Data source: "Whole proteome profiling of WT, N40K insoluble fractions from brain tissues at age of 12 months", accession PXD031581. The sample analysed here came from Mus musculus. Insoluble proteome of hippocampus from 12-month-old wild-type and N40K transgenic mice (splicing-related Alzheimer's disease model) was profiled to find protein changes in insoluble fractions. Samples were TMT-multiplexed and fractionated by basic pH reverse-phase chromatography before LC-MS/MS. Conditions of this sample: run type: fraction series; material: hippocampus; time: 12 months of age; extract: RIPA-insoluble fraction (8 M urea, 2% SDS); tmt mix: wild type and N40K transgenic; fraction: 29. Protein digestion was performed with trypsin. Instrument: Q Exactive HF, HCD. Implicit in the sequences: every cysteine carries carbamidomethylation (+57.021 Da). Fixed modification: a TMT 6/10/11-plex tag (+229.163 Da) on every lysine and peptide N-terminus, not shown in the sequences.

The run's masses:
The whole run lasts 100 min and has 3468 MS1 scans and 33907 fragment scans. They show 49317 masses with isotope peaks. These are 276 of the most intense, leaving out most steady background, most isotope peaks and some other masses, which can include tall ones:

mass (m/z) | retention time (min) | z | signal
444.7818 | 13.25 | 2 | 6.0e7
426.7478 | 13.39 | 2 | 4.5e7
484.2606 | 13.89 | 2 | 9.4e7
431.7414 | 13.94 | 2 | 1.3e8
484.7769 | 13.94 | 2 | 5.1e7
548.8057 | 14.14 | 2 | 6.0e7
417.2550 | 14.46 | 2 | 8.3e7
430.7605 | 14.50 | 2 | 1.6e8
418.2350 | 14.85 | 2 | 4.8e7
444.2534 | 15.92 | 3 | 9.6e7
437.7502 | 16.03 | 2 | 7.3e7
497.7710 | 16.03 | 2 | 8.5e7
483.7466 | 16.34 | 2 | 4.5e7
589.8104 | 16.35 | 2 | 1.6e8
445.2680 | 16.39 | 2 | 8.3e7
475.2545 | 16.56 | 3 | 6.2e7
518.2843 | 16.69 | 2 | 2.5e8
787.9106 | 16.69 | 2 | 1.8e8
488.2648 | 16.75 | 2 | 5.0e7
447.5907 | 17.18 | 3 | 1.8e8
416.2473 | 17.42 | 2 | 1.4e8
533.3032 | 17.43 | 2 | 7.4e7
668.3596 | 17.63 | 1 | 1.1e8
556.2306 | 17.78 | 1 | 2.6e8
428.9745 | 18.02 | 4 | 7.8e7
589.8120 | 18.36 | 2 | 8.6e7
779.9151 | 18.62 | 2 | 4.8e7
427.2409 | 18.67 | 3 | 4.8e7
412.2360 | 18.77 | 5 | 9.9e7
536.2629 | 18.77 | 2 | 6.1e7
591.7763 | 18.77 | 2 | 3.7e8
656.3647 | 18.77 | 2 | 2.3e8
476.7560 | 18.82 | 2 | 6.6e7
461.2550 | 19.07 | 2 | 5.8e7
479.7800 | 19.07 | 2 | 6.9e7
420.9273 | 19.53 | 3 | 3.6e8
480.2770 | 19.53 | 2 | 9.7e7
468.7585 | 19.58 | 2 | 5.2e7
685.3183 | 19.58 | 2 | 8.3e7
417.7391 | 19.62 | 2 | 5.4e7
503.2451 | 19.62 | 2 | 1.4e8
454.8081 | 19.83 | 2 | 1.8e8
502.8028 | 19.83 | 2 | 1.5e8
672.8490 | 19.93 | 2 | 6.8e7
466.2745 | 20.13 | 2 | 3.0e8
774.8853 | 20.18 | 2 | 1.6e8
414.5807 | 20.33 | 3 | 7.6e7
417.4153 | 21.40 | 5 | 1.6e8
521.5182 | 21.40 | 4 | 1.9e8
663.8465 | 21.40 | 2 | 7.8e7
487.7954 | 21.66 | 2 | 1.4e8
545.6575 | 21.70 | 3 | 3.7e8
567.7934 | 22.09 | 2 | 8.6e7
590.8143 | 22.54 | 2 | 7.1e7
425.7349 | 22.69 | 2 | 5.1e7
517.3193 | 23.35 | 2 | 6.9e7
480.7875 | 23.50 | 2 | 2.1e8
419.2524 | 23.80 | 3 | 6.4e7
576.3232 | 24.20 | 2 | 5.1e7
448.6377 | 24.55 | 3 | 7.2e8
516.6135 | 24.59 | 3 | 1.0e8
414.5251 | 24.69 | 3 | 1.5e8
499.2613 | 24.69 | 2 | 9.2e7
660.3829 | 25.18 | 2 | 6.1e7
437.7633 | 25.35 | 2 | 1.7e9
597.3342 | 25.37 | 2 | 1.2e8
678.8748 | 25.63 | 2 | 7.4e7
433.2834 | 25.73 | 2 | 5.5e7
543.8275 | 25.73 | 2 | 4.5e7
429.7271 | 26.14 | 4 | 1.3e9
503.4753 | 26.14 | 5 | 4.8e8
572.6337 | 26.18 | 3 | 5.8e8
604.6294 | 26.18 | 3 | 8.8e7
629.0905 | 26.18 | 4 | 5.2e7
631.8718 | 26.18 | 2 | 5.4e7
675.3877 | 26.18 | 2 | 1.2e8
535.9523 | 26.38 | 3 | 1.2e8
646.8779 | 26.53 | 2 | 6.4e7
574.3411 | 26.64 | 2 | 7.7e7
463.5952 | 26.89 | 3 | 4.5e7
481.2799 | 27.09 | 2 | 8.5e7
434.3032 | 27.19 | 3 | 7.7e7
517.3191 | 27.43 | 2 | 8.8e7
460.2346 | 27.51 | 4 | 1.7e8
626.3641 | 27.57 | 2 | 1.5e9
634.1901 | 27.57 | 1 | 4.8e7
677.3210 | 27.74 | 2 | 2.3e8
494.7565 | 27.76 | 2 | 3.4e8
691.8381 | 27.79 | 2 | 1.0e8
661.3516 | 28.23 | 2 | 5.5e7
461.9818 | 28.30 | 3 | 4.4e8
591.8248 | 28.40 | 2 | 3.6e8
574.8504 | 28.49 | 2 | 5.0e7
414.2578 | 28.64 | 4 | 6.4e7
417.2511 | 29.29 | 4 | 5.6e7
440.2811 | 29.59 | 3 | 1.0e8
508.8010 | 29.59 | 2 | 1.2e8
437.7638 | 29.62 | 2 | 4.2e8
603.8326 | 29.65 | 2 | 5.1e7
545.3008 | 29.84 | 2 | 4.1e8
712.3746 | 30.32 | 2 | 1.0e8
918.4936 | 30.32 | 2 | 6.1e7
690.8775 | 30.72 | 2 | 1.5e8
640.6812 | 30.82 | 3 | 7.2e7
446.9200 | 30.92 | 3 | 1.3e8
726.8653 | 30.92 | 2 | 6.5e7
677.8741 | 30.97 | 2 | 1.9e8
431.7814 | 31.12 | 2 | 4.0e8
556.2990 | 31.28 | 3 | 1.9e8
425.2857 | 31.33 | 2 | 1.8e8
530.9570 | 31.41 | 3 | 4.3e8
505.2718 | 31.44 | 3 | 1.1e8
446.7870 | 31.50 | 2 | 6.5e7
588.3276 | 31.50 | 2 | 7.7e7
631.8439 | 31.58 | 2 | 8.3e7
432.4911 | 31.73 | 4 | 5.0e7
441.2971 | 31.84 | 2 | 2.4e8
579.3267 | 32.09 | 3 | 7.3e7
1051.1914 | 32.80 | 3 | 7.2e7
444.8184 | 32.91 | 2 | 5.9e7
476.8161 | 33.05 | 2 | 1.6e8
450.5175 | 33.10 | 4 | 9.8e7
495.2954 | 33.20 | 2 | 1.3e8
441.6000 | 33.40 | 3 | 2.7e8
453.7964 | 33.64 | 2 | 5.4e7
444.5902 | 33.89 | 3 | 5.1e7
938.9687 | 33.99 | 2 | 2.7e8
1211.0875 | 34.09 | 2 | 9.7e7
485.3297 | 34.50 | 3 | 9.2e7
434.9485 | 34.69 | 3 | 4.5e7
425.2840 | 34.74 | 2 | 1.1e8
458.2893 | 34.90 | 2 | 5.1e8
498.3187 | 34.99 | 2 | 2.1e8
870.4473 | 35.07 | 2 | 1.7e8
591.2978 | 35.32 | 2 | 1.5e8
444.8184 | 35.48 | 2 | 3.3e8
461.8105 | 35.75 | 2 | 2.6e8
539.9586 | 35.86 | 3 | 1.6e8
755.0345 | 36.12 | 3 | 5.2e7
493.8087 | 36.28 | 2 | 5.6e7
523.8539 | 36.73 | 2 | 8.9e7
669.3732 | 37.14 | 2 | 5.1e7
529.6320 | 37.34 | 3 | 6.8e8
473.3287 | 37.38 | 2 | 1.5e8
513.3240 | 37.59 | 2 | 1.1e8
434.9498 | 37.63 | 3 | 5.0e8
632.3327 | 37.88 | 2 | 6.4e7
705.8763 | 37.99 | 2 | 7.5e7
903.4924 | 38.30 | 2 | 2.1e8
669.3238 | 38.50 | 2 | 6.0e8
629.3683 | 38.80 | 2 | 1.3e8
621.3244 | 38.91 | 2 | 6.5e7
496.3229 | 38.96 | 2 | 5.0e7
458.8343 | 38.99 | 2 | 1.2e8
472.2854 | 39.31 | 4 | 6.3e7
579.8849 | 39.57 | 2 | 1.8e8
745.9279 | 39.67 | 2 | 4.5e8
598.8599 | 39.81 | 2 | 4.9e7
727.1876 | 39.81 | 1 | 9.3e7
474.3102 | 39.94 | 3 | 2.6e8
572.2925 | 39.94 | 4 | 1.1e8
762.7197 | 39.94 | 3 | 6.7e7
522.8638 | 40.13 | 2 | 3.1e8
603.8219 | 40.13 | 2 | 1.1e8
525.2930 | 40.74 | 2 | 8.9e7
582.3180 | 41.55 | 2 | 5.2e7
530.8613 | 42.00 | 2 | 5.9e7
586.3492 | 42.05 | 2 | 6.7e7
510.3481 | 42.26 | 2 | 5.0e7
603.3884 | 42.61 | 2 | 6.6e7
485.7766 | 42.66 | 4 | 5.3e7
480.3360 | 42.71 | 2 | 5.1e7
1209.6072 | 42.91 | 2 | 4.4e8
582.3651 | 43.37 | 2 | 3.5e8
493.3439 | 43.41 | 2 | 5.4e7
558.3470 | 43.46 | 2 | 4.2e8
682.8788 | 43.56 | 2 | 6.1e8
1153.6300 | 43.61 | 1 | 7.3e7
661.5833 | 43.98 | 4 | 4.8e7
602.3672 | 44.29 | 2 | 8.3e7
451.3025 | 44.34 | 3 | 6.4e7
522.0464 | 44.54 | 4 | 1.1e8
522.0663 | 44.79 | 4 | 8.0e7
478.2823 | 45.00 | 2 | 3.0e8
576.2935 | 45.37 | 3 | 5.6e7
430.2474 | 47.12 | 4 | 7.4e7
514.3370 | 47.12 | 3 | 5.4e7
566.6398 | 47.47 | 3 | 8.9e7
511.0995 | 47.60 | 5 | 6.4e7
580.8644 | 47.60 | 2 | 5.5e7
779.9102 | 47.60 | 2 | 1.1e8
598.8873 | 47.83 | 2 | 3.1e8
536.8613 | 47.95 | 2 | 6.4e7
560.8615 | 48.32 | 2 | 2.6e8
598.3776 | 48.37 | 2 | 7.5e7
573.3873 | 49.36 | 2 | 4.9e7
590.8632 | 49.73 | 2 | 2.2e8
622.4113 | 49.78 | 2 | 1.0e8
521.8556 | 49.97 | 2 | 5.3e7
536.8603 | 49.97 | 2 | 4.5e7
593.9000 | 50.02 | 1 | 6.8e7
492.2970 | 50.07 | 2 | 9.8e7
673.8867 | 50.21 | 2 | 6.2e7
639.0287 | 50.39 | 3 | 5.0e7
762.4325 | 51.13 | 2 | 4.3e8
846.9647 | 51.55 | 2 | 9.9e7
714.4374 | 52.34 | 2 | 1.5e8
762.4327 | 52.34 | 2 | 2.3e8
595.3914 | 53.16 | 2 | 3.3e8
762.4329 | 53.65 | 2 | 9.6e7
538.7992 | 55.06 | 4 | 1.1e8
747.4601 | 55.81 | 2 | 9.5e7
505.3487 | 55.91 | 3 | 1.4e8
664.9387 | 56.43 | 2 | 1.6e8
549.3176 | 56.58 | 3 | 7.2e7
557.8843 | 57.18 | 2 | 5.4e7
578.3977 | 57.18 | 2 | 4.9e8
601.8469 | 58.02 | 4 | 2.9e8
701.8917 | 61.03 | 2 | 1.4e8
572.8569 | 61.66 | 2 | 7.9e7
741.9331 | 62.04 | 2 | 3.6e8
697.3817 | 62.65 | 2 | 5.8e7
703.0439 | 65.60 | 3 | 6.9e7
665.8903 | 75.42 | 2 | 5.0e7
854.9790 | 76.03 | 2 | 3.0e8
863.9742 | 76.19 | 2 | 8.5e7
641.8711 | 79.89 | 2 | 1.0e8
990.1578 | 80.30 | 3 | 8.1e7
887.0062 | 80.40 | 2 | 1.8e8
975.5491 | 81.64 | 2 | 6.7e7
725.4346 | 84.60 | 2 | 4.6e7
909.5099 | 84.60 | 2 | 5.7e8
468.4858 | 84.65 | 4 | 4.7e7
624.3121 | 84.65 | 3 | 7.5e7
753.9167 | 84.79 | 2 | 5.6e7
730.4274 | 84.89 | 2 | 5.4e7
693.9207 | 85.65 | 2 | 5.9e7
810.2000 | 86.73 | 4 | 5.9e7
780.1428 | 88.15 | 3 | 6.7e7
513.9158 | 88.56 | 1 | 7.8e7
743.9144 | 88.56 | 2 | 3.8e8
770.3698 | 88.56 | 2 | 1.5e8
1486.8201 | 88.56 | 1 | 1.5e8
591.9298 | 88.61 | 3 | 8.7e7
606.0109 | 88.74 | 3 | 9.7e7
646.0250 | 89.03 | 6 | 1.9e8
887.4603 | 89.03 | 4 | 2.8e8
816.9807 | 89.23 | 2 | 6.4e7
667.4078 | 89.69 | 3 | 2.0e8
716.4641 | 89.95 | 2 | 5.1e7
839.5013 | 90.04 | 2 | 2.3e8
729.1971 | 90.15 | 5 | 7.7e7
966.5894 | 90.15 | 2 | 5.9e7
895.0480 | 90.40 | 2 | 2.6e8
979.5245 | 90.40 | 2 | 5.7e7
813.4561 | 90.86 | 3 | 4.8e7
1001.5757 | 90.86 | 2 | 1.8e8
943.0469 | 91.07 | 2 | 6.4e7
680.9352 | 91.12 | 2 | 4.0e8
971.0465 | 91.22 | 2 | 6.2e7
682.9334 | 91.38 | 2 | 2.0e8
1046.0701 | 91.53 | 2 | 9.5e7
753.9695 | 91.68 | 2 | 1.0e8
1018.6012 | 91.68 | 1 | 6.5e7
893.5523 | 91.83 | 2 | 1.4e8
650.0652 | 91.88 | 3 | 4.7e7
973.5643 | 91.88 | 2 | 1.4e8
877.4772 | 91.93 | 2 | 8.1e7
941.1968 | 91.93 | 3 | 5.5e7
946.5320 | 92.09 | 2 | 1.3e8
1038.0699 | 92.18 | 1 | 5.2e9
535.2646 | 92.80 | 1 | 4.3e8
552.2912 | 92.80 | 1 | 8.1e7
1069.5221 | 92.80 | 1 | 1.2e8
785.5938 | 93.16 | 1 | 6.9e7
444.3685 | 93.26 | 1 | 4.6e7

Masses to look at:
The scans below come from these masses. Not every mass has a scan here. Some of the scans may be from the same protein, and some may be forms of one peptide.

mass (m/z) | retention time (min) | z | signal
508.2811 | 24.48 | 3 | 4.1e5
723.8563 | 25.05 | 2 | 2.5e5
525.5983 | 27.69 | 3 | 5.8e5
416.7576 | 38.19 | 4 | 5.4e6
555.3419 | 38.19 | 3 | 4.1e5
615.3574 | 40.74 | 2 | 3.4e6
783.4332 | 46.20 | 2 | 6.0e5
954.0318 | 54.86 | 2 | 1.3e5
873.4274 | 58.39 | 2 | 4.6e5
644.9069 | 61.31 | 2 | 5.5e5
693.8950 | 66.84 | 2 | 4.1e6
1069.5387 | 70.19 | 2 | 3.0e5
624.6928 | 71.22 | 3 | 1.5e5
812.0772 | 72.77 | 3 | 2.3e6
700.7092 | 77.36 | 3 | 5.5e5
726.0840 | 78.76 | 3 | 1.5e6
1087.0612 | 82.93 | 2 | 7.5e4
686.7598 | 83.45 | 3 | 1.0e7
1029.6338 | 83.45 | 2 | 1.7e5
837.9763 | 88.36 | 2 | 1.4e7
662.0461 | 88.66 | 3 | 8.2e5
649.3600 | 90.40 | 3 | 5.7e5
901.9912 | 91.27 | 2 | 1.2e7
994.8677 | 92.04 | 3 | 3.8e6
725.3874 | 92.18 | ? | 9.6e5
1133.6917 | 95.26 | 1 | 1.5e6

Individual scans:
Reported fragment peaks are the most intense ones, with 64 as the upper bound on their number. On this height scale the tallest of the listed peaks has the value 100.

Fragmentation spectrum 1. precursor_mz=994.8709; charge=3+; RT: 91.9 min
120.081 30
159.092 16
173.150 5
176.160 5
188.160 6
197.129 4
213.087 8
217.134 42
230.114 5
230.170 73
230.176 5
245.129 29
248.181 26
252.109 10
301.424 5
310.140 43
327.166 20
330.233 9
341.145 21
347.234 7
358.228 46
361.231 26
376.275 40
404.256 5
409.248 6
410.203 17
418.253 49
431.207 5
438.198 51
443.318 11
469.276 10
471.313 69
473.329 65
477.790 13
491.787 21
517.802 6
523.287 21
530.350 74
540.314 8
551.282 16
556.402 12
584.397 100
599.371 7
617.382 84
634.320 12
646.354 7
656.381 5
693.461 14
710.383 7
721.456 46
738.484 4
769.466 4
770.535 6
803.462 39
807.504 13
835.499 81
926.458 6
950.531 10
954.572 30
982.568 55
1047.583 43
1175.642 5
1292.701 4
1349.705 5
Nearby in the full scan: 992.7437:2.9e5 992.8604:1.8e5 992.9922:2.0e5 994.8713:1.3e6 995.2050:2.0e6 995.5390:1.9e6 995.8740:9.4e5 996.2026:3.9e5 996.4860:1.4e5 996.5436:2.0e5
Best candidate: QLLHNFPPDQLTSSGAPFWSGPK
Match probability: 99%
From: Ubiquitin-like modifier-activating enzyme 1 (Uba1, Q02053)
Ion assignments: 120.081 -> Imm-F, 159.092 -> Imm-W, 213.087 -> internal-PD, 217.134 -> internal-FP-CO, 230.170 -> intact tag, 245.129 -> internal-FP, 252.109 -> internal-HN, 310.140 -> internal-PPD, 330.233 -> a1, 341.145 -> internal-PDQ, 358.228 -> b1, 361.231 -> b4²⁺, 376.275 -> y1, 409.248 -> b5-H2O²⁺, 418.253 -> b5²⁺, 431.207 -> internal-PFW, 438.198 -> internal-PPDQ, 443.318 -> a2, 471.313 -> b2, 473.329 -> y2, 491.787 -> b6²⁺, 530.350 -> y3, 540.314 -> b7²⁺, 551.282 -> internal-PPDQL, 556.402 -> a3, 584.397 -> b3, 599.371 -> y4-H2O, 617.382 -> y4, 646.354 -> b9²⁺, 693.461 -> a4, 710.383 -> b10²⁺, 721.456 -> b4, 803.462 -> y5, 807.504 -> a5, 835.499 -> b5, 950.531 -> y6, 954.572 -> a6, 982.568 -> b6, 1047.583 -> y7, 1175.642 -> y9, 1349.705 -> y11

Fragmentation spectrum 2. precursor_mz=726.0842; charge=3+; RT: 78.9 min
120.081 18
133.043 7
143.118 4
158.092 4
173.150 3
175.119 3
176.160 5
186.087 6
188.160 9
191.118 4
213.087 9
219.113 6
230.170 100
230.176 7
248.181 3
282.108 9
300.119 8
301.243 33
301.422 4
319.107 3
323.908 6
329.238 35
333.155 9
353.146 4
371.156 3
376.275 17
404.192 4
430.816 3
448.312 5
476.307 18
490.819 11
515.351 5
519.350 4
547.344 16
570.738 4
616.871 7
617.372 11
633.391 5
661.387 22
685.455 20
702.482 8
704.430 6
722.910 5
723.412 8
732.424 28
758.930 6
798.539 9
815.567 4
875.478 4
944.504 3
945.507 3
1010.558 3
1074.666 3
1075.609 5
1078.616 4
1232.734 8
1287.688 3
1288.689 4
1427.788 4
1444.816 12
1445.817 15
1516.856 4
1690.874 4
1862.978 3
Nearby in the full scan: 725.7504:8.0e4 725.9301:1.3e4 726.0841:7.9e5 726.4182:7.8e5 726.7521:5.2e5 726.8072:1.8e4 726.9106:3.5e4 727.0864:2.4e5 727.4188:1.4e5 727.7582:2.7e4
Best candidate: VFANAPDSACVIGLRK
Match probability: 99%
From: ATP-dependent 6-phosphofructokinase, liver type (Pfkl, P12382)
Ion assignments: 120.081 -> Imm-F, 133.043 -> Imm-C(cam), 158.092 -> internal-AN-CO, 186.087 -> internal-AN, 191.118 -> internal-FA-CO, 213.087 -> internal-PD, 219.113 -> internal-FA, 230.170 -> intact tag, 282.108 -> internal-PDS-H2O, 300.119 -> internal-PDS, 301.243 -> a1, 319.107 -> internal-SAC, 329.238 -> b1, 333.155 -> internal-FAN, 371.156 -> internal-APDS, 376.275 -> y1, 404.192 -> internal-FANA, 448.312 -> a2, 476.307 -> b2, 515.351 -> y2-NH3, 519.350 -> a3, 547.344 -> b3, 616.871 -> y9²⁺, 633.391 -> a4, 661.387 -> b4, 685.455 -> y4-NH3, 702.482 -> y4, 704.430 -> a5, 722.910 -> y11²⁺, 723.412 -> y11²⁺ M+1, 732.424 -> b5, 798.539 -> y5-NH3, 815.567 -> y5, 944.504 -> b7, 945.507 -> b7 M+1, 1074.666 -> y7, 1232.734 -> y9, 1427.788 -> y11-NH3, 1444.816 -> y11, 1445.817 -> y11 M+1

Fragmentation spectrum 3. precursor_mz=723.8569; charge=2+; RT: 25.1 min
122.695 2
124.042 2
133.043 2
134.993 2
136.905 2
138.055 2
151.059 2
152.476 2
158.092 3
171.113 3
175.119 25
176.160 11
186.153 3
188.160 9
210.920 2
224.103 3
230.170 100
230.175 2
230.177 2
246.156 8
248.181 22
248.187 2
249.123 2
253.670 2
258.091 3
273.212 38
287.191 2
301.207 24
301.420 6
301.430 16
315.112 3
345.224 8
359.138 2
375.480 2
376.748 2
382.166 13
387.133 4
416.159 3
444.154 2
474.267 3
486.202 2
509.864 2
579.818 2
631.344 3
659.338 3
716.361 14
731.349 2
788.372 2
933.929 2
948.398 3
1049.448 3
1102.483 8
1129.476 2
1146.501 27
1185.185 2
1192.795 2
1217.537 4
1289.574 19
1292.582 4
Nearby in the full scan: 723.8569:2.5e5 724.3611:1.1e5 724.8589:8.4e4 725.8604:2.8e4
Best candidate: APTCGPCEVAR
Match probability: 99%
From: von Willebrand factor (Vwf, Q8CIZ8)
Ion assignments: 133.043 -> Imm-C(cam), 158.092 -> y1-NH3, 175.119 -> y1, 230.170 -> intact tag, 246.156 -> y2, 273.212 -> a1, 301.207 -> b1, 315.112 -> internal-CGP, 345.224 -> y3, 359.138 -> internal-PTC, 387.133 -> internal-PCE, 416.159 -> internal-PTCG, 444.154 -> internal-GPCE, 474.267 -> y4, 486.202 -> internal-PCEV, 631.344 -> a4, 659.338 -> b4, 716.361 -> b5, 731.349 -> y6, 788.372 -> y7, 948.398 -> y8, 1049.448 -> y9, 1102.483 -> b8, 1129.476 -> y10-NH3, 1146.501 -> y10

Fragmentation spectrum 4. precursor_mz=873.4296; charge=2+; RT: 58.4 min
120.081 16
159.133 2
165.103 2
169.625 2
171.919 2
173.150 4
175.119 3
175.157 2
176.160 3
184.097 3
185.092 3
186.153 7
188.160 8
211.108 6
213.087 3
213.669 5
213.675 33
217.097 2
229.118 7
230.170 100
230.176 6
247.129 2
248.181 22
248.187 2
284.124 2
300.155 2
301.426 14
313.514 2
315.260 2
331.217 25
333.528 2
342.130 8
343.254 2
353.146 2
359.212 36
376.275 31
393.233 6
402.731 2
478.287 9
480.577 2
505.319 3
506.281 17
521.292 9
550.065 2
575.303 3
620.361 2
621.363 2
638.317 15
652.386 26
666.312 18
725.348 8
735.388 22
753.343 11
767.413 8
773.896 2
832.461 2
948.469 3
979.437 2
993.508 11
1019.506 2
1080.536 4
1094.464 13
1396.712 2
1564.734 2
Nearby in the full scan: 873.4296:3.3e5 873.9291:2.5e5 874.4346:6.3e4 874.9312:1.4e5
Best candidate: EFCSPEDFEK
Match probability: 99%
From: Chromobox protein homolog 6 (Cbx6, Q9DBY5)
Ion assignments: 120.081 -> Imm-F, 185.092 -> internal-SP, 230.170 -> intact tag, 331.217 -> a1, 342.130 -> internal-PED, 359.212 -> b1, 376.275 -> y1, 478.287 -> a2, 505.319 -> y2, 506.281 -> b2, 638.317 -> a3, 652.386 -> y3, 666.312 -> b3, 725.348 -> a4, 753.343 -> b4, 767.413 -> y4, 979.437 -> b6, 993.508 -> y6, 1080.536 -> y7, 1094.464 -> b7

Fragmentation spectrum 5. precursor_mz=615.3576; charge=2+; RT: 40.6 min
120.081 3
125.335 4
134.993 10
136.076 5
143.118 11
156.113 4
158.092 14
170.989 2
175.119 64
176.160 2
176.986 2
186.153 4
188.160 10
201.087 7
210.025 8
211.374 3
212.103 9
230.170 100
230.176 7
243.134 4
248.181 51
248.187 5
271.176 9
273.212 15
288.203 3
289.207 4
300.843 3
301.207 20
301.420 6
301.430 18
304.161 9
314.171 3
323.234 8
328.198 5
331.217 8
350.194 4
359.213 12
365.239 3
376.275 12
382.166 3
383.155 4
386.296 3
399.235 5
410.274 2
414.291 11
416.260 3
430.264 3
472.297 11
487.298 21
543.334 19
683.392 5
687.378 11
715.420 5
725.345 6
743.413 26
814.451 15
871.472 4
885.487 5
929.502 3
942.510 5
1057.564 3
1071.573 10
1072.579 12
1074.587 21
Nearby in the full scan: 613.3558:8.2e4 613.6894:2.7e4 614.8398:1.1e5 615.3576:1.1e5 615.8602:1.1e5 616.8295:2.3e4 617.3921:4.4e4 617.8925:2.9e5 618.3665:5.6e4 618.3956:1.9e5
Best candidate: ALEAEAAGLR
Match probability: 99%
From: Myosin-14 (Myh14, Q6URW6)
Ion assignments: 158.092 -> y1-NH3, 175.119 -> y1, 230.170 -> intact tag, 271.176 -> y2-NH3, 273.212 -> a1, 288.203 -> y2, 301.207 -> b1, 314.171 -> internal-LEA, 328.198 -> y3-NH3, 386.296 -> a2, 399.235 -> y4-NH3, 414.291 -> b2, 416.260 -> y4, 487.298 -> y5, 543.334 -> b3, 687.378 -> y7, 715.420 -> a5, 743.413 -> b5, 814.451 -> b6, 885.487 -> b7, 929.502 -> y9, 942.510 -> b8

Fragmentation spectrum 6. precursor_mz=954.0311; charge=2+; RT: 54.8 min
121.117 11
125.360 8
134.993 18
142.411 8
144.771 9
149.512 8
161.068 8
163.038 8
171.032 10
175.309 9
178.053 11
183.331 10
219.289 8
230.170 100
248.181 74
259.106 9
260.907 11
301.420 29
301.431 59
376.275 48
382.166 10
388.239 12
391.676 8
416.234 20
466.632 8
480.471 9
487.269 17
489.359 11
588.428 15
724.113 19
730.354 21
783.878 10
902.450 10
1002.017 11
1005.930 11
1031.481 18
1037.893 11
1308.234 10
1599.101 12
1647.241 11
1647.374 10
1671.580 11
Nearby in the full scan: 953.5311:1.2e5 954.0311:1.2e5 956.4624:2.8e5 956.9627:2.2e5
Best candidate: GEAENATEVSTVLK picked at isotope +1
Match probability: 99%
From: Serine/threonine-protein kinase N1 (Pkn1, P70268)
Ion assignments: 230.170 -> intact tag, 376.275 -> y1, 388.239 -> a2, 416.234 -> b2, 487.269 -> b3, 489.359 -> y2, 588.428 -> y3, 730.354 -> b5, 902.450 -> b7, 1031.481 -> b8

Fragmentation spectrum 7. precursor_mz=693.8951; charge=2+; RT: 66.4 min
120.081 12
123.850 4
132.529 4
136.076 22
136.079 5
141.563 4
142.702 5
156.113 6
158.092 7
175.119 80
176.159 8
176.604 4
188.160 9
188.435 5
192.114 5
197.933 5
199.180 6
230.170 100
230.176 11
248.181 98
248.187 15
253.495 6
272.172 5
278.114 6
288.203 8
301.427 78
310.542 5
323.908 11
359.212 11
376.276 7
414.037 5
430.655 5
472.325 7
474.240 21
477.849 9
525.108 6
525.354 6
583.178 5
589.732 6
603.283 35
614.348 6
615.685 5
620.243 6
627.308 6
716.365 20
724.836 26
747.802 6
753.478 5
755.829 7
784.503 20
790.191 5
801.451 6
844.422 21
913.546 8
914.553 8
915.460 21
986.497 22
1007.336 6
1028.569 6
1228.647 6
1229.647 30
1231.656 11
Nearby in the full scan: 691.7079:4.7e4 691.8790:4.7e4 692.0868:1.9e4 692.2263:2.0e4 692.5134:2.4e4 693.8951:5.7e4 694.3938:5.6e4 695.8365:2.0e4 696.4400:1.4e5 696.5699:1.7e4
Best candidate: EDELQAALLR
Match probability: 99%
From: Myosin-14 (Myh14, Q6URW6)
Ion assignments: 158.092 -> y1-NH3, 175.119 -> y1, 230.170 -> intact tag, 288.203 -> y2, 359.212 -> b1, 472.325 -> y4, 474.240 -> b2, 603.283 -> b3, 716.365 -> b4, 784.503 -> y7, 844.422 -> b5, 913.546 -> y8, 914.553 -> y8 M+1, 915.460 -> b6, 986.497 -> b7, 1028.569 -> y9

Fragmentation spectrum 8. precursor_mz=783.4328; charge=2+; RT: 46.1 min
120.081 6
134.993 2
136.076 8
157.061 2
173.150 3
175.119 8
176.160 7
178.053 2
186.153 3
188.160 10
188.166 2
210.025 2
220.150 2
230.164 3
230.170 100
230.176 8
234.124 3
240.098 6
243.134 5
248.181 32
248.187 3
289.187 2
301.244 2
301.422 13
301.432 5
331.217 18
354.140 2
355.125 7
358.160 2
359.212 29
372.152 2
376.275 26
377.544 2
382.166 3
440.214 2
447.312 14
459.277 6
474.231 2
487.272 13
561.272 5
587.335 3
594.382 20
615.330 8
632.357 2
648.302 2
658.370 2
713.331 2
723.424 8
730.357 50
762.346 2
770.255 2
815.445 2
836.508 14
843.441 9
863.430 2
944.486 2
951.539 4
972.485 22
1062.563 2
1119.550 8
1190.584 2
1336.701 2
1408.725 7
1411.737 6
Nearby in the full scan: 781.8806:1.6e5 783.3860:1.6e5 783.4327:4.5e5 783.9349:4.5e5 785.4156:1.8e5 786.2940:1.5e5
Best candidate: EQQDLEFAK
Match probability: 99%
From: 26S proteasome non-ATPase regulatory subunit 3 (Psmd3, P14685)
Ion assignments: 120.081 -> Imm-F, 230.170 -> intact tag, 243.134 -> internal-LE, 331.217 -> a1, 358.160 -> internal-DLE, 359.212 -> b1, 372.152 -> internal-QQD, 376.275 -> y1, 447.312 -> y2, 459.277 -> a2, 487.272 -> b2, 587.335 -> a3, 594.382 -> y3, 615.330 -> b3, 713.331 -> b4-NH3, 723.424 -> y4, 730.357 -> b4, 815.445 -> a5, 836.508 -> y5, 843.441 -> b5, 944.486 -> a6, 951.539 -> y6, 972.485 -> b6, 1062.563 -> y7-NH3, 1119.550 -> b7, 1190.584 -> b8

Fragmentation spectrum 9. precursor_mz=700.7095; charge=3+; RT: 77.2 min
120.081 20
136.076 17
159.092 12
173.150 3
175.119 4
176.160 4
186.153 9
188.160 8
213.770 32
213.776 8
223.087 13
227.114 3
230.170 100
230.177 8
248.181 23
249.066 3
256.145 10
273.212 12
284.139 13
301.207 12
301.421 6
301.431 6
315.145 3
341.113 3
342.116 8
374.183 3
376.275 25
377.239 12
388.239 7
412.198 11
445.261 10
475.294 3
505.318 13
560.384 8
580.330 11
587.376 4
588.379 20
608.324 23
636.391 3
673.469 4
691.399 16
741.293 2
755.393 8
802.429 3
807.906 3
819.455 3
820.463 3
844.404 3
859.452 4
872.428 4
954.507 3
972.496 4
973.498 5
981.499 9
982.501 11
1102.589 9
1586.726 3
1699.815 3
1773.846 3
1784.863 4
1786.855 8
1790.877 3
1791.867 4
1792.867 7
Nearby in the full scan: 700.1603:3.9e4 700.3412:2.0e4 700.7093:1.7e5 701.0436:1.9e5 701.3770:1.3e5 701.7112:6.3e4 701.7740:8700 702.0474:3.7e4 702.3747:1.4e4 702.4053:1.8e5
Best candidate: ASGYFSRPWQWEK
Match probability: 99%
From: Serine hydrolase RBBP9 (Rbbp9, O88851)
Ion assignments: 120.081 -> Imm-F, 136.076 -> Imm-Y, 159.092 -> Imm-W, 230.170 -> intact tag, 273.212 -> a1, 301.207 -> b1, 376.275 -> y1, 388.239 -> b2, 412.198 -> internal-PWQ, 445.261 -> b3, 505.318 -> y2, 580.330 -> a4, 608.324 -> b4, 691.399 -> y3, 755.393 -> b5, 802.429 -> y4-NH3, 819.455 -> y4, 981.499 -> b7-NH3, 1102.589 -> y6

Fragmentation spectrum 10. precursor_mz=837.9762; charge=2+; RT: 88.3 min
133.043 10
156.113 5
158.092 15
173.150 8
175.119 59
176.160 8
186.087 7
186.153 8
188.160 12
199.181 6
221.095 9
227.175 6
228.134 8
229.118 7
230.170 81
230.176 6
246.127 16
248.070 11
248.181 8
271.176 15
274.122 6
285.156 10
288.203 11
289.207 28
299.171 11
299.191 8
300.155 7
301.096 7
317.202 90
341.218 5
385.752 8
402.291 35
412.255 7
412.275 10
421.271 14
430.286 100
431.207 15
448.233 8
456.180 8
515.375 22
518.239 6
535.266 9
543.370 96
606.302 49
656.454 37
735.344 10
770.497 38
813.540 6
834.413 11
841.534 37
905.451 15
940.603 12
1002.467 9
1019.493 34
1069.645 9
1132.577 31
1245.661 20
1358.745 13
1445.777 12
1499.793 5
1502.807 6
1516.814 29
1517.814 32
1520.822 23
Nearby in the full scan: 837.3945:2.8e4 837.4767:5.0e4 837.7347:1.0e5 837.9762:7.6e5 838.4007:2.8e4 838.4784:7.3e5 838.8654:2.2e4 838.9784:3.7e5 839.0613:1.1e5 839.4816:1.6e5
Best candidate: SLLINAVEASCIR
Match probability: 99%
From: Pyrroline-5-carboxylate reductase 2 (Pycr2, Q922Q4) (or a close relative)
Ion assignments: 133.043 -> Imm-C(cam), 158.092 -> y1-NH3, 175.119 -> y1, 186.087 -> internal-NA, 199.181 -> internal-LL-CO, 227.175 -> internal-LL, 228.134 -> internal-IN, 229.118 -> internal-VE, 230.170 -> intact tag, 246.127 -> internal-CI-CO, 248.070 -> internal-SC, 271.176 -> y2-NH3, 274.122 -> internal-CI, 285.156 -> internal-NAV, 288.203 -> y2, 289.207 -> a1, 299.171 -> internal-INA, 300.155 -> internal-AVE, 317.202 -> b1, 341.218 -> internal-LIN, 402.291 -> a2, 412.255 -> internal-LINA, 412.275 -> b2-H2O, 430.286 -> b2, 431.207 -> y3-NH3, 448.233 -> y3, 515.375 -> a3, 518.239 -> y4-NH3, 535.266 -> y4, 543.370 -> b3, 606.302 -> y5, 656.454 -> b4, 735.344 -> y6, 770.497 -> b5, 813.540 -> a6, 834.413 -> y7, 841.534 -> b6, 905.451 -> y8, 940.603 -> b7, 1002.467 -> y9-NH3, 1019.493 -> y9, 1069.645 -> b8, 1132.577 -> y10, 1245.661 -> y11, 1358.745 -> y12

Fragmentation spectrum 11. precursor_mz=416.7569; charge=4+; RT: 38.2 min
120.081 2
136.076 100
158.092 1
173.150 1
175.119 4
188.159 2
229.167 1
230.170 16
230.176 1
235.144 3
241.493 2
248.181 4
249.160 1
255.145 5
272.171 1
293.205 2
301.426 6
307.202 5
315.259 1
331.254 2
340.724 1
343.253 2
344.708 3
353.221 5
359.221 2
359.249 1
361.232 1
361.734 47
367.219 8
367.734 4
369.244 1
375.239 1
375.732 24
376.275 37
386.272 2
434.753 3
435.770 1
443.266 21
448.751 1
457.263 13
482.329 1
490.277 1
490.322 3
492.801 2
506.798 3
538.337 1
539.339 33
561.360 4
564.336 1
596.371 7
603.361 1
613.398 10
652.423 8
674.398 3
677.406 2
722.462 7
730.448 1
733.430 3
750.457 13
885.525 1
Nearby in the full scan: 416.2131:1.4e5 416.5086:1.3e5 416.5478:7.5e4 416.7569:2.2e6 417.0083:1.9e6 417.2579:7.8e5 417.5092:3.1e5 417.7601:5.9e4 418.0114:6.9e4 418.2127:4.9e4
Best candidate: RLNHYVLYK
Match probability: 99%
From: 26S proteasome non-ATPase regulatory subunit 3 (Psmd3, P14685)
Ion assignments: 136.076 -> Imm-Y, 230.170 -> intact tag, 307.202 -> b3²⁺, 359.249 -> y1-NH3, 367.219 -> b4-NH3²⁺, 367.734 -> y4-NH3²⁺, 375.732 -> b4²⁺, 376.275 -> y1, 386.272 -> b1, 448.751 -> b5-NH3²⁺, 457.263 -> b5²⁺, 482.329 -> b2-NH3, 506.798 -> b6²⁺, 539.339 -> y2, 596.371 -> b3-NH3, 613.398 -> b3, 652.423 -> y3, 722.462 -> a4, 733.430 -> b4-NH3, 750.457 -> b4

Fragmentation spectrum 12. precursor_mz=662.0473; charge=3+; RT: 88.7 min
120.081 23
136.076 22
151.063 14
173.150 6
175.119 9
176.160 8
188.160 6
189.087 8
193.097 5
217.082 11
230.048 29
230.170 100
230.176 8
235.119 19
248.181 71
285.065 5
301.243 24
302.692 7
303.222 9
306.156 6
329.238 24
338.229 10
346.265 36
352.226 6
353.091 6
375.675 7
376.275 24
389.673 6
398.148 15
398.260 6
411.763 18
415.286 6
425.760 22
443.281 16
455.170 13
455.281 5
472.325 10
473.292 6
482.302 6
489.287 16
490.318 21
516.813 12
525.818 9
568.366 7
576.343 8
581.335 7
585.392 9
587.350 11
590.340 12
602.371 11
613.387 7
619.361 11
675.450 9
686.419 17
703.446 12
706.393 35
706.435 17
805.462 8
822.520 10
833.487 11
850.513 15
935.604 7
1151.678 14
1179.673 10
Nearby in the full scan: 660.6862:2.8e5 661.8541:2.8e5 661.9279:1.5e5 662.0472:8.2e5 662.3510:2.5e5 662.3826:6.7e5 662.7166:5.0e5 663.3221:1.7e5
Best candidate: RFAVFLSEVSENK
Match probability: 99%
From: Volume-regulated anion channel subunit LRRC8A (Lrrc8a, Q80WG5) (or a close relative)
Ion assignments: 120.081 -> Imm-F, 230.170 -> intact tag, 302.692 -> b3²⁺, 352.226 -> b4²⁺, 376.275 -> y1, 425.760 -> b5²⁺, 473.292 -> y2-NH3, 482.302 -> b6²⁺, 490.318 -> y2, 516.813 -> b7-H2O²⁺, 525.818 -> b7²⁺, 581.335 -> b8-H2O²⁺, 587.350 -> b3-NH3, 590.340 -> b8²⁺, 619.361 -> y3, 675.450 -> a4, 686.419 -> b4-NH3, 703.446 -> b4, 706.393 -> y4, 805.462 -> y5, 822.520 -> a5, 833.487 -> b5-NH3, 850.513 -> b5, 1151.678 -> a8, 1179.673 -> b8

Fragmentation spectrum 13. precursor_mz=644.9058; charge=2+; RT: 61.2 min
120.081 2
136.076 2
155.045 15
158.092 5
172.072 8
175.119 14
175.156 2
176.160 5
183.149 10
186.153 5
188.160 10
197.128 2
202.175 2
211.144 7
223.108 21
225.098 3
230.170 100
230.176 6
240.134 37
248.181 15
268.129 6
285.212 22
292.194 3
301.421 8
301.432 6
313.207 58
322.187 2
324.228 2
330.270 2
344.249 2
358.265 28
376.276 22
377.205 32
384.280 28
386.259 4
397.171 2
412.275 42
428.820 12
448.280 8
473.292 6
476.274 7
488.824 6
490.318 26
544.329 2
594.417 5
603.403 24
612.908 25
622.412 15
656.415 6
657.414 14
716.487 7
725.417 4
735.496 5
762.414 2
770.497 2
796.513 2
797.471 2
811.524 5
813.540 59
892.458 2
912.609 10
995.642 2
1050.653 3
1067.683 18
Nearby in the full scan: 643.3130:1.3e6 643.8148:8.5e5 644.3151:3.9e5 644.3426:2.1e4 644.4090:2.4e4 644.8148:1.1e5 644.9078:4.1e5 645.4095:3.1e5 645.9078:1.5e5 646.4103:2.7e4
Best candidate: M[Oxidation]VPLLNK
Match probability: 99%
From: Junction plakoglobin (Jup, Q02257)
Ion assignments: 230.170 -> intact tag, 324.228 -> internal-PLL, 358.265 -> y1-H2O, 376.276 -> y1, 377.205 -> b1, 412.275 -> b2-CH4SO, 448.280 -> a2, 473.292 -> y2-NH3, 476.274 -> b2, 490.318 -> y2, 603.403 -> y3, 612.908 -> precursor-CH4SO²⁺, 622.412 -> b4-CH4SO, 716.487 -> y4, 735.496 -> b5-CH4SO, 796.513 -> y5-NH3, 813.540 -> y5, 912.609 -> y6

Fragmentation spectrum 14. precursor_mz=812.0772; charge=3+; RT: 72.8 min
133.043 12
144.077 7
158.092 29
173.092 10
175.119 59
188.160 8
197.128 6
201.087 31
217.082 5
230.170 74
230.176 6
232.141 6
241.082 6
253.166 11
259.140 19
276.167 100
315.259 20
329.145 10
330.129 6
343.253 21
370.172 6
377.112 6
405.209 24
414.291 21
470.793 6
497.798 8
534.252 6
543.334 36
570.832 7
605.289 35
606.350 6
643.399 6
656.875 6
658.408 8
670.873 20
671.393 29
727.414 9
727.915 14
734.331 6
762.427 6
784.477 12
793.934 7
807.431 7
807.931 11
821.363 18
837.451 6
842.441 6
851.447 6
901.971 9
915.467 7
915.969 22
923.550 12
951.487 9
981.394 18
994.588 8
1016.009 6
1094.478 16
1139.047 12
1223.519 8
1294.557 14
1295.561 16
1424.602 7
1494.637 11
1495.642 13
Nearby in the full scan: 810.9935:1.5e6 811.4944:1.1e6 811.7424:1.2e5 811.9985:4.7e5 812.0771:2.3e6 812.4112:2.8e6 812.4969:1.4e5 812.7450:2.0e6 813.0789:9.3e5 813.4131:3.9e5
Best candidate: LAEQLRAEAELCSEAEETR
Match probability: 99%
From: Myosin-14 (Myh14, Q6URW6)
Ion assignments: 133.043 -> Imm-C(cam), 158.092 -> y1-NH3, 173.092 -> internal-AE-CO, 175.119 -> y1, 201.087 -> internal-AE, 217.082 -> internal-SE, 230.170 -> intact tag, 259.140 -> y2-NH3, 276.167 -> y2, 315.259 -> a1, 329.145 -> internal-AEQ, 330.129 -> internal-EAE, 343.253 -> b1, 377.112 -> internal-CSE, 405.209 -> y3, 414.291 -> b2, 470.793 -> b6²⁺, 497.798 -> b7-NH3²⁺, 534.252 -> y4, 543.334 -> b3, 570.832 -> b8²⁺, 605.289 -> y5, 606.350 -> b9²⁺, 643.399 -> a4, 670.873 -> b10²⁺, 671.393 -> b4, 727.414 -> b11²⁺, 727.915 -> b11²⁺ M+1, 734.331 -> y6, 784.477 -> b5, 807.431 -> b12²⁺, 807.931 -> b12²⁺ M+1, 821.363 -> y7, 915.467 -> b14²⁺, 923.550 -> b6-NH3, 981.394 -> y8, 994.588 -> b7-NH3, 1094.478 -> y9, 1223.519 -> y10, 1294.557 -> y11, 1295.561 -> y11 M+1, 1494.637 -> y13, 1495.642 -> y13 M+1

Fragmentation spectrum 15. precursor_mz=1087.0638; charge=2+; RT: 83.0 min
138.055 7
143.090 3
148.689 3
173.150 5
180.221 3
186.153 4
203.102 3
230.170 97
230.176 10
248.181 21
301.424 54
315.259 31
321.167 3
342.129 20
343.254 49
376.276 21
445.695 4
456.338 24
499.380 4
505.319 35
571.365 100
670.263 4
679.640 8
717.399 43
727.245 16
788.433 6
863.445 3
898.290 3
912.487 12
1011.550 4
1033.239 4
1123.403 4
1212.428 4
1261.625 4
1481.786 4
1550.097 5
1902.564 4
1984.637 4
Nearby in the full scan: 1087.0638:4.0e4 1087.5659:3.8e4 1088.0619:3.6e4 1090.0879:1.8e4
Best candidate: LLDPEDVNMEAPDEK
Match probability: 99%
From: Spectrin beta chain (Sptbn4, Q8VIE5)
Ion assignments: 230.170 -> intact tag, 315.259 -> a1, 342.129 -> internal-DPE, 343.254 -> b1, 376.276 -> y1, 456.338 -> b2, 505.319 -> y2, 571.365 -> b3, 717.399 -> y4, 788.433 -> y5, 912.487 -> b6, 1011.550 -> b7, 1261.625 -> y9

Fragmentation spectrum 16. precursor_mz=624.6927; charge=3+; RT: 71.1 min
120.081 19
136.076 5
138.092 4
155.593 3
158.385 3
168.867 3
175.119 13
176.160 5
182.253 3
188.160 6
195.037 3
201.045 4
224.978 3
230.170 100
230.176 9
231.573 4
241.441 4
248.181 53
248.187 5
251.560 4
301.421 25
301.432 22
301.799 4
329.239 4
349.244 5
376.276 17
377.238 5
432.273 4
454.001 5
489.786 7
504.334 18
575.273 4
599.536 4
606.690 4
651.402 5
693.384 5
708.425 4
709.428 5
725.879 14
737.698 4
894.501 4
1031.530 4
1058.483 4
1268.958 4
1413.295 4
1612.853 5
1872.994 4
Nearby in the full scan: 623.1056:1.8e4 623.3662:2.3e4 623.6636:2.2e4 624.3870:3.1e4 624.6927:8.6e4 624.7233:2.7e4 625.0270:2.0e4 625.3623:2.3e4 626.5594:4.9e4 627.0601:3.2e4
Best candidate: FKEDWGFQK
Match probability: 99%
From: Tumor necrosis factor receptor superfamily member 19 (Tnfrsf19, Q9JLL3)
Ion assignments: 120.081 -> Imm-F, 230.170 -> intact tag, 349.244 -> a1, 376.276 -> y1, 377.238 -> b1, 432.273 -> b3²⁺, 489.786 -> b4²⁺, 504.334 -> y2, 651.402 -> y3, 708.425 -> y4, 894.501 -> y5

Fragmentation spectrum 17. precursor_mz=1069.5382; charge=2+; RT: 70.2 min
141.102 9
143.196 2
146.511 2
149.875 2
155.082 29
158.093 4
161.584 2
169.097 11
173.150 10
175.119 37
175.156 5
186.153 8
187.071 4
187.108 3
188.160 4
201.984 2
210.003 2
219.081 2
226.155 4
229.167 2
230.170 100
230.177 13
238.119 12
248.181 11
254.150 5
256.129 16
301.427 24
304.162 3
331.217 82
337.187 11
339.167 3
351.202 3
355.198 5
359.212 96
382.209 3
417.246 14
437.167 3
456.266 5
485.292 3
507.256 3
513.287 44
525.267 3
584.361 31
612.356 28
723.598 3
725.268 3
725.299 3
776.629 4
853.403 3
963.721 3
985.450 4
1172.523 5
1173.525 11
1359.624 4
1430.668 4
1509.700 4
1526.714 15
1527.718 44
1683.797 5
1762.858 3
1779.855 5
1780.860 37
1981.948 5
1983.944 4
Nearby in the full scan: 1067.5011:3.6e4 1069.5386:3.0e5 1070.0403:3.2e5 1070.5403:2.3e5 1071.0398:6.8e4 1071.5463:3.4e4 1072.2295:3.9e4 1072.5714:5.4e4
Best candidate: EPGVPASVSTMSYGELER
Match probability: 99%
From: Myosin-14 (Myh14, Q6URW6)
Ion assignments: 141.102 -> internal-PA-CO, 155.082 -> internal-PG, 158.093 -> y1-NH3, 169.097 -> internal-PA, 175.119 -> y1, 187.071 -> internal-GE, 187.108 -> internal-SV, 219.081 -> internal-MS, 230.170 -> intact tag, 238.119 -> internal-PAS-H2O, 254.150 -> internal-PGV, 256.129 -> internal-PAS, 304.162 -> y2, 331.217 -> a1, 351.202 -> internal-PGVP, 355.198 -> internal-VPAS, 359.212 -> b1, 417.246 -> y3, 437.167 -> internal-SYGE, 456.266 -> b2, 485.292 -> a3, 513.287 -> b3, 584.361 -> a4, 612.356 -> b4, 853.403 -> y7, 1172.523 -> y10, 1509.700 -> y14-NH3, 1526.714 -> y14, 1779.855 -> y17

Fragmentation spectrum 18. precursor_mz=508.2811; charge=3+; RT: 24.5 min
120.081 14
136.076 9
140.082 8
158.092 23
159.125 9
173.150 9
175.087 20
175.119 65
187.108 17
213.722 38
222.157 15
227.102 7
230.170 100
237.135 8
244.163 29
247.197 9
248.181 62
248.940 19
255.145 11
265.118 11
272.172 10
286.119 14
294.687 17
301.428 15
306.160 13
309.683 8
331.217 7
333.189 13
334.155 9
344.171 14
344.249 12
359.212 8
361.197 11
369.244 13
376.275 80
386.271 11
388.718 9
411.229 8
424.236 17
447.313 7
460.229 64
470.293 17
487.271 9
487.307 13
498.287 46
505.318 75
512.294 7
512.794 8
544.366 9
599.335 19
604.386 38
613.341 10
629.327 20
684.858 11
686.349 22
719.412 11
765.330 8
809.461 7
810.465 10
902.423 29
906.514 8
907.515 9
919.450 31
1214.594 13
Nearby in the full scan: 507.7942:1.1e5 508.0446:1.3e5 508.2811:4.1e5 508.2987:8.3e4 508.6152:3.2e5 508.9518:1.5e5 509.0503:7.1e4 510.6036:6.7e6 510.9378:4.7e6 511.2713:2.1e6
Best candidate: REMGTDVEK
Match probability: 99%
From: A-kinase anchor protein 12 (Akap12, Q9WTQ5)
Ion assignments: 230.170 -> intact tag, 376.275 -> y1, 386.271 -> b1, 460.229 -> b6²⁺, 487.307 -> y2-H2O, 498.287 -> b2-NH3, 505.318 -> y2, 604.386 -> y3, 629.327 -> b3-NH3, 686.349 -> b4-NH3, 719.412 -> y4, 902.423 -> b6-NH3, 919.450 -> b6
Likely co-fragmented peptide: TREPPVNVQPR, 3+, precursor 507.96. Ions: 175.119 -> y1, 272.172 -> y2, 613.341 -> y5, 809.461 -> y7, 810.465 -> b5, 906.514 -> y8

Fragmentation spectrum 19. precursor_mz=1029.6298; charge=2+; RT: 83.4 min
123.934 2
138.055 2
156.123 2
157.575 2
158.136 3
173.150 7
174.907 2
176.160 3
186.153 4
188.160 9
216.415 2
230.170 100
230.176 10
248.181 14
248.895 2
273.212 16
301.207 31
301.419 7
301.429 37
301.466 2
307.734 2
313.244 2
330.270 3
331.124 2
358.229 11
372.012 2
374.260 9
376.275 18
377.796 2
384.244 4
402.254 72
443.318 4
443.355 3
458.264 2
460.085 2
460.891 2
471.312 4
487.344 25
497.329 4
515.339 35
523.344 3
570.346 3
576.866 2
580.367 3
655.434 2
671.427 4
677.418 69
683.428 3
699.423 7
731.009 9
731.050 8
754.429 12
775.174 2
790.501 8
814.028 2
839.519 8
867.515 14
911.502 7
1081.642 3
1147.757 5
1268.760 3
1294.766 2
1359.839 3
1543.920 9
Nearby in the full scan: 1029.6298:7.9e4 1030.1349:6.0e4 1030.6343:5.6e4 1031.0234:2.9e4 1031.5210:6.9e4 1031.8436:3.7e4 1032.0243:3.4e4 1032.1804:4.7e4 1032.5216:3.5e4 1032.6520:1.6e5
Best candidate: ATLPSPDKLPGFK
Match probability: 99%
From: Ubiquitin-like modifier-activating enzyme 1 (Uba1, Q02053)
Ion assignments: 230.170 -> intact tag, 273.212 -> a1, 301.207 -> b1, 374.260 -> a2, 376.275 -> y1, 384.244 -> b2-H2O, 402.254 -> b2, 487.344 -> a3, 497.329 -> b3-H2O, 515.339 -> b3, 523.344 -> y2, 570.346 -> internal-PDK, 580.367 -> y3, 671.427 -> a5, 677.418 -> y4, 683.428 -> internal-PDKL, 699.423 -> b5, 754.429 -> internal-PSPDK, 790.501 -> y5, 867.515 -> internal-PSPDKL, 911.502 -> b7, 1147.757 -> y6, 1268.760 -> b8, 1359.839 -> y8, 1543.920 -> y10

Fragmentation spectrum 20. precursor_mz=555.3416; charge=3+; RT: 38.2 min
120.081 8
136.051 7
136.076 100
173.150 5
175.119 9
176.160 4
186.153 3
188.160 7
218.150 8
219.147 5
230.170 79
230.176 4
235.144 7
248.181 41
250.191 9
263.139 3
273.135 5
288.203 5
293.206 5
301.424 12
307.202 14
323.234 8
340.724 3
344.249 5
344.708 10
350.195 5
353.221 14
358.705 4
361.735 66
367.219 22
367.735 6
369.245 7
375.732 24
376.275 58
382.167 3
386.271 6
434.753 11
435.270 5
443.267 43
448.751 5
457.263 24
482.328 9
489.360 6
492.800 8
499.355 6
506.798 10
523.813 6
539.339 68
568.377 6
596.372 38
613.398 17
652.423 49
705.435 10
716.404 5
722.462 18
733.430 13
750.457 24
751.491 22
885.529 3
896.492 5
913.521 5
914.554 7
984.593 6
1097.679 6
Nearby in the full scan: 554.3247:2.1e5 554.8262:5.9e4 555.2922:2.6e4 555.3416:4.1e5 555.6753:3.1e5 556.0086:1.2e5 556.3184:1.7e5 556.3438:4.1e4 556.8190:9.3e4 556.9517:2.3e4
Same neutral mass as scan 11, at another charge and at about the same time. The peaks in common include that scan's b3²⁺, b4, b4²⁺, b5²⁺, b6²⁺, y1, y2 and y3.
Best candidate: RLNHYVLYK
Match probability: 99%
From: 26S proteasome non-ATPase regulatory subunit 3 (Psmd3, P14685)
Ion assignments: 136.076 -> Imm-Y, 230.170 -> intact tag, 235.144 -> internal-YV-CO, 263.139 -> internal-YV, 307.202 -> b3²⁺, 367.219 -> b4-NH3²⁺, 367.735 -> y4-NH3²⁺, 375.732 -> b4²⁺, 376.275 -> y1, 386.271 -> b1, 448.751 -> b5-NH3²⁺, 457.263 -> b5²⁺, 482.328 -> b2-NH3, 499.355 -> b2, 506.798 -> b6²⁺, 539.339 -> y2, 596.372 -> b3-NH3, 613.398 -> b3, 652.423 -> y3, 722.462 -> a4, 733.430 -> b4-NH3, 750.457 -> b4, 751.491 -> y4, 885.529 -> a5, 896.492 -> b5-NH3, 913.521 -> b5, 914.554 -> y5

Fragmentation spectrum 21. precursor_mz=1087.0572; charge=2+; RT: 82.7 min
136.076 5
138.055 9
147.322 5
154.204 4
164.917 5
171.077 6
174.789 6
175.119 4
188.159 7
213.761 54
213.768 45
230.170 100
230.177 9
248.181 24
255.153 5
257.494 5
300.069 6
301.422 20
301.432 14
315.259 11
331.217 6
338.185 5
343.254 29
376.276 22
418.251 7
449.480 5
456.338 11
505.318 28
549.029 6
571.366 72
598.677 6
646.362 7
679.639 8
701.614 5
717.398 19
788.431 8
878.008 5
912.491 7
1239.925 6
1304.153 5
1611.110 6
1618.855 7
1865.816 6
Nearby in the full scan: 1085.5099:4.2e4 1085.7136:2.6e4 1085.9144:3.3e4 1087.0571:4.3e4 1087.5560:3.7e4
Same precursor as scan 15 and at about the same time. Shared peaks include that scan's b1, b2, b3, b6, y1, y2, y4 and y5.
Best candidate: LLDPEDVNMEAPDEK
Match probability: 99%
From: Spectrin beta chain (Sptbn4, Q8VIE5)
Ion assignments: 230.170 -> intact tag, 315.259 -> a1, 343.254 -> b1, 376.276 -> y1, 456.338 -> b2, 505.318 -> y2, 571.366 -> b3, 717.398 -> y4, 788.431 -> y5, 912.491 -> b6

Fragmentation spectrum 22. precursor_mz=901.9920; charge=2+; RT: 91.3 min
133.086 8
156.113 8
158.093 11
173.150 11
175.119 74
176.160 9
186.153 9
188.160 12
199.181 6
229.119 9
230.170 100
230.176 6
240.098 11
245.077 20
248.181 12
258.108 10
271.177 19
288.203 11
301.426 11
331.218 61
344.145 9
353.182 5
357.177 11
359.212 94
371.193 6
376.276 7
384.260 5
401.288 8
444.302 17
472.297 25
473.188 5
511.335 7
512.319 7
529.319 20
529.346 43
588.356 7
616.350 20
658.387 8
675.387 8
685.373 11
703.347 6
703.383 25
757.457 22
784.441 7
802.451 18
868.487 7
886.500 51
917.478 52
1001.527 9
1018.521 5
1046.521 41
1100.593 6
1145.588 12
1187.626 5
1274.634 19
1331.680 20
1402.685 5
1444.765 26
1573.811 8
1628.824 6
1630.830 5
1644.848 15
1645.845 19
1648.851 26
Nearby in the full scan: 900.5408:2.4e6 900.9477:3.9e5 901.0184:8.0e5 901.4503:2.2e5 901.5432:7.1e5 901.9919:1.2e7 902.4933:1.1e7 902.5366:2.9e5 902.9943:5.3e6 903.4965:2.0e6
Best candidate: ELGSSVDEVEQLIR
Match probability: 99%
From: Spectrin beta chain (Sptbn4, Q8VIE5)
Ion assignments: 158.093 -> y1-NH3, 175.119 -> y1, 229.119 -> internal-EV, 230.170 -> intact tag, 240.098 -> internal-EQ-H2O, 245.077 -> internal-DE, 258.108 -> internal-EQ, 271.177 -> y2-NH3, 288.203 -> y2, 331.218 -> a1, 344.145 -> internal-VDE, 353.182 -> internal-EQL-H2O, 357.177 -> internal-VEQ, 359.212 -> b1, 371.193 -> internal-EQL, 384.260 -> y3-NH3, 401.288 -> y3, 444.302 -> a2, 472.297 -> b2, 473.188 -> internal-DEVE, 511.335 -> y4-H2O, 512.319 -> y4-NH3, 529.319 -> b3, 529.346 -> y4, 588.356 -> a4, 616.350 -> b4, 658.387 -> y5, 675.387 -> a5, 685.373 -> b5-H2O, 703.383 -> b5, 757.457 -> y6, 784.441 -> b6-H2O, 802.451 -> b6, 868.487 -> y7-H2O, 886.500 -> y7, 917.478 -> b7, 1001.527 -> y8, 1018.521 -> a8, 1046.521 -> b8, 1100.593 -> y9, 1145.588 -> b9, 1187.626 -> y10, 1274.634 -> b10, 1331.680 -> y12, 1402.685 -> b11, 1444.765 -> y13

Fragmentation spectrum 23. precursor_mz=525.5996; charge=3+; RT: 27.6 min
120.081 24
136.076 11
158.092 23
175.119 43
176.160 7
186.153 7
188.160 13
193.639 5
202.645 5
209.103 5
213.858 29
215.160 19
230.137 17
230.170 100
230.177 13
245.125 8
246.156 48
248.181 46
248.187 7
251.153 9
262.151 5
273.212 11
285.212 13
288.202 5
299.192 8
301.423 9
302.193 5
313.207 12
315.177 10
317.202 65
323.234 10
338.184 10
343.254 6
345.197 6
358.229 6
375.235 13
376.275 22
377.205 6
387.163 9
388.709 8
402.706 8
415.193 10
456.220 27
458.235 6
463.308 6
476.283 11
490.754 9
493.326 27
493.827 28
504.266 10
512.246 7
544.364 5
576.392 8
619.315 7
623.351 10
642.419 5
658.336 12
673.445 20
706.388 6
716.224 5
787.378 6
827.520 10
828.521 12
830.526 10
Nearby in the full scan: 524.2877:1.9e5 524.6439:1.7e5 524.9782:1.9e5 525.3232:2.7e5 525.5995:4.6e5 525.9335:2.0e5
Best candidate: SSRDEM[Oxidation]FTLSR picked at isotope +1
Match probability: 99%
From: Myosin-14 (Myh14, Q6URW6)
Ion assignments: 120.081 -> Imm-F, 158.092 -> y1-NH3, 175.119 -> y1, 230.170 -> intact tag, 245.125 -> y2-NH3, 262.151 -> y2, 317.202 -> b1, 338.184 -> b4²⁺, 375.235 -> y3, 402.706 -> b5²⁺, 476.283 -> y4, 623.351 -> y5, 658.336 -> b4-NH3, 706.388 -> y6-CH4SO, 787.378 -> b5-NH3

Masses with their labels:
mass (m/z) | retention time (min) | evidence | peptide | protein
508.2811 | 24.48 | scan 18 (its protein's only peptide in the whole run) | REMGTDVEK | Akap12 (rests on one peptide)
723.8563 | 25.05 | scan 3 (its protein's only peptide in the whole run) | APTCGPCEVAR | Vwf (rests on one peptide)
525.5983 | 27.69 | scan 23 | SSRDEM[Oxidation]FTLSR picked at isotope +1 | Myh14
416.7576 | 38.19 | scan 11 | RLNHYVLYK | Psmd3
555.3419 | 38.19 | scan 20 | RLNHYVLYK | Psmd3
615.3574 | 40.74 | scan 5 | ALEAEAAGLR | Myh14
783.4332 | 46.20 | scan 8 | EQQDLEFAK | Psmd3
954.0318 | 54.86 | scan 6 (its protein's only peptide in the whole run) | GEAENATEVSTVLK picked at isotope +1 | Pkn1 (rests on one peptide)
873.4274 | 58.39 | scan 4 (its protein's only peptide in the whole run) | EFCSPEDFEK | Cbx6 (rests on one peptide)
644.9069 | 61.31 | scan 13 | M[Oxidation]VPLLNK | Jup
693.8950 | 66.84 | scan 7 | EDELQAALLR | Myh14
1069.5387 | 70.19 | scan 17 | EPGVPASVSTMSYGELER | Myh14
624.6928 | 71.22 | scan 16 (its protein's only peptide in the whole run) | FKEDWGFQK | Tnfrsf19 (rests on one peptide)
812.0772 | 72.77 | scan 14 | LAEQLRAEAELCSEAEETR | Myh14
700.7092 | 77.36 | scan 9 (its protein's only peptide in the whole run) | ASGYFSRPWQWEK | Rbbp9 (rests on one peptide)
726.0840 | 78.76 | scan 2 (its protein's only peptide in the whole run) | VFANAPDSACVIGLRK | Pfkl (rests on one peptide)
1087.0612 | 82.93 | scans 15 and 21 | LLDPEDVNMEAPDEK | Sptbn4
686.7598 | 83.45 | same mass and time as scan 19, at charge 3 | ATLPSPDKLPGFK | Uba1
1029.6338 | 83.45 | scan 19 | ATLPSPDKLPGFK | Uba1
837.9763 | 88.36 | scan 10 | SLLINAVEASCIR | Pycr2 (or a close relative)
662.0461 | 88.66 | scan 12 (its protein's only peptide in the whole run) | RFAVFLSEVSENK | Lrrc8a (or a close relative) (rests on one peptide)
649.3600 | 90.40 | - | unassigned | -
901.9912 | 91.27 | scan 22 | ELGSSVDEVEQLIR | Sptbn4
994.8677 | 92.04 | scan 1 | QLLHNFPPDQLTSSGAPFWSGPK | Uba1
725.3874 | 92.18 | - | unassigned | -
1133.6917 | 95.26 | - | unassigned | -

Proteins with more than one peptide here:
- Scans 1 and 19: 2 peptides of Ubiquitin-like modifier-activating enzyme 1 (Uba1, Q02053). These scans cover residues 724-746 and 831-843 of its 1058 residues.
- Scans 5, 7, 14, 17 and 23: 5 peptides of Myosin-14 (Myh14, Q6URW6). These scans cover residues 223-240, 913-931, 1110-1119, 1361-1370 and 1687-1697 of its 2000 residues.
- Scans 8, 11 and 20: 2 peptides of 26S proteasome non-ATPase regulatory subunit 3 (Psmd3, P14685). These scans cover residues 103-111 and 511-519 of its 530 residues.
- Scans 15, 21 and 22: 2 peptides of Spectrin beta chain (Sptbn4, Q8VIE5). These scans cover residues 258-272 and 2071-2084 of its 2561 residues.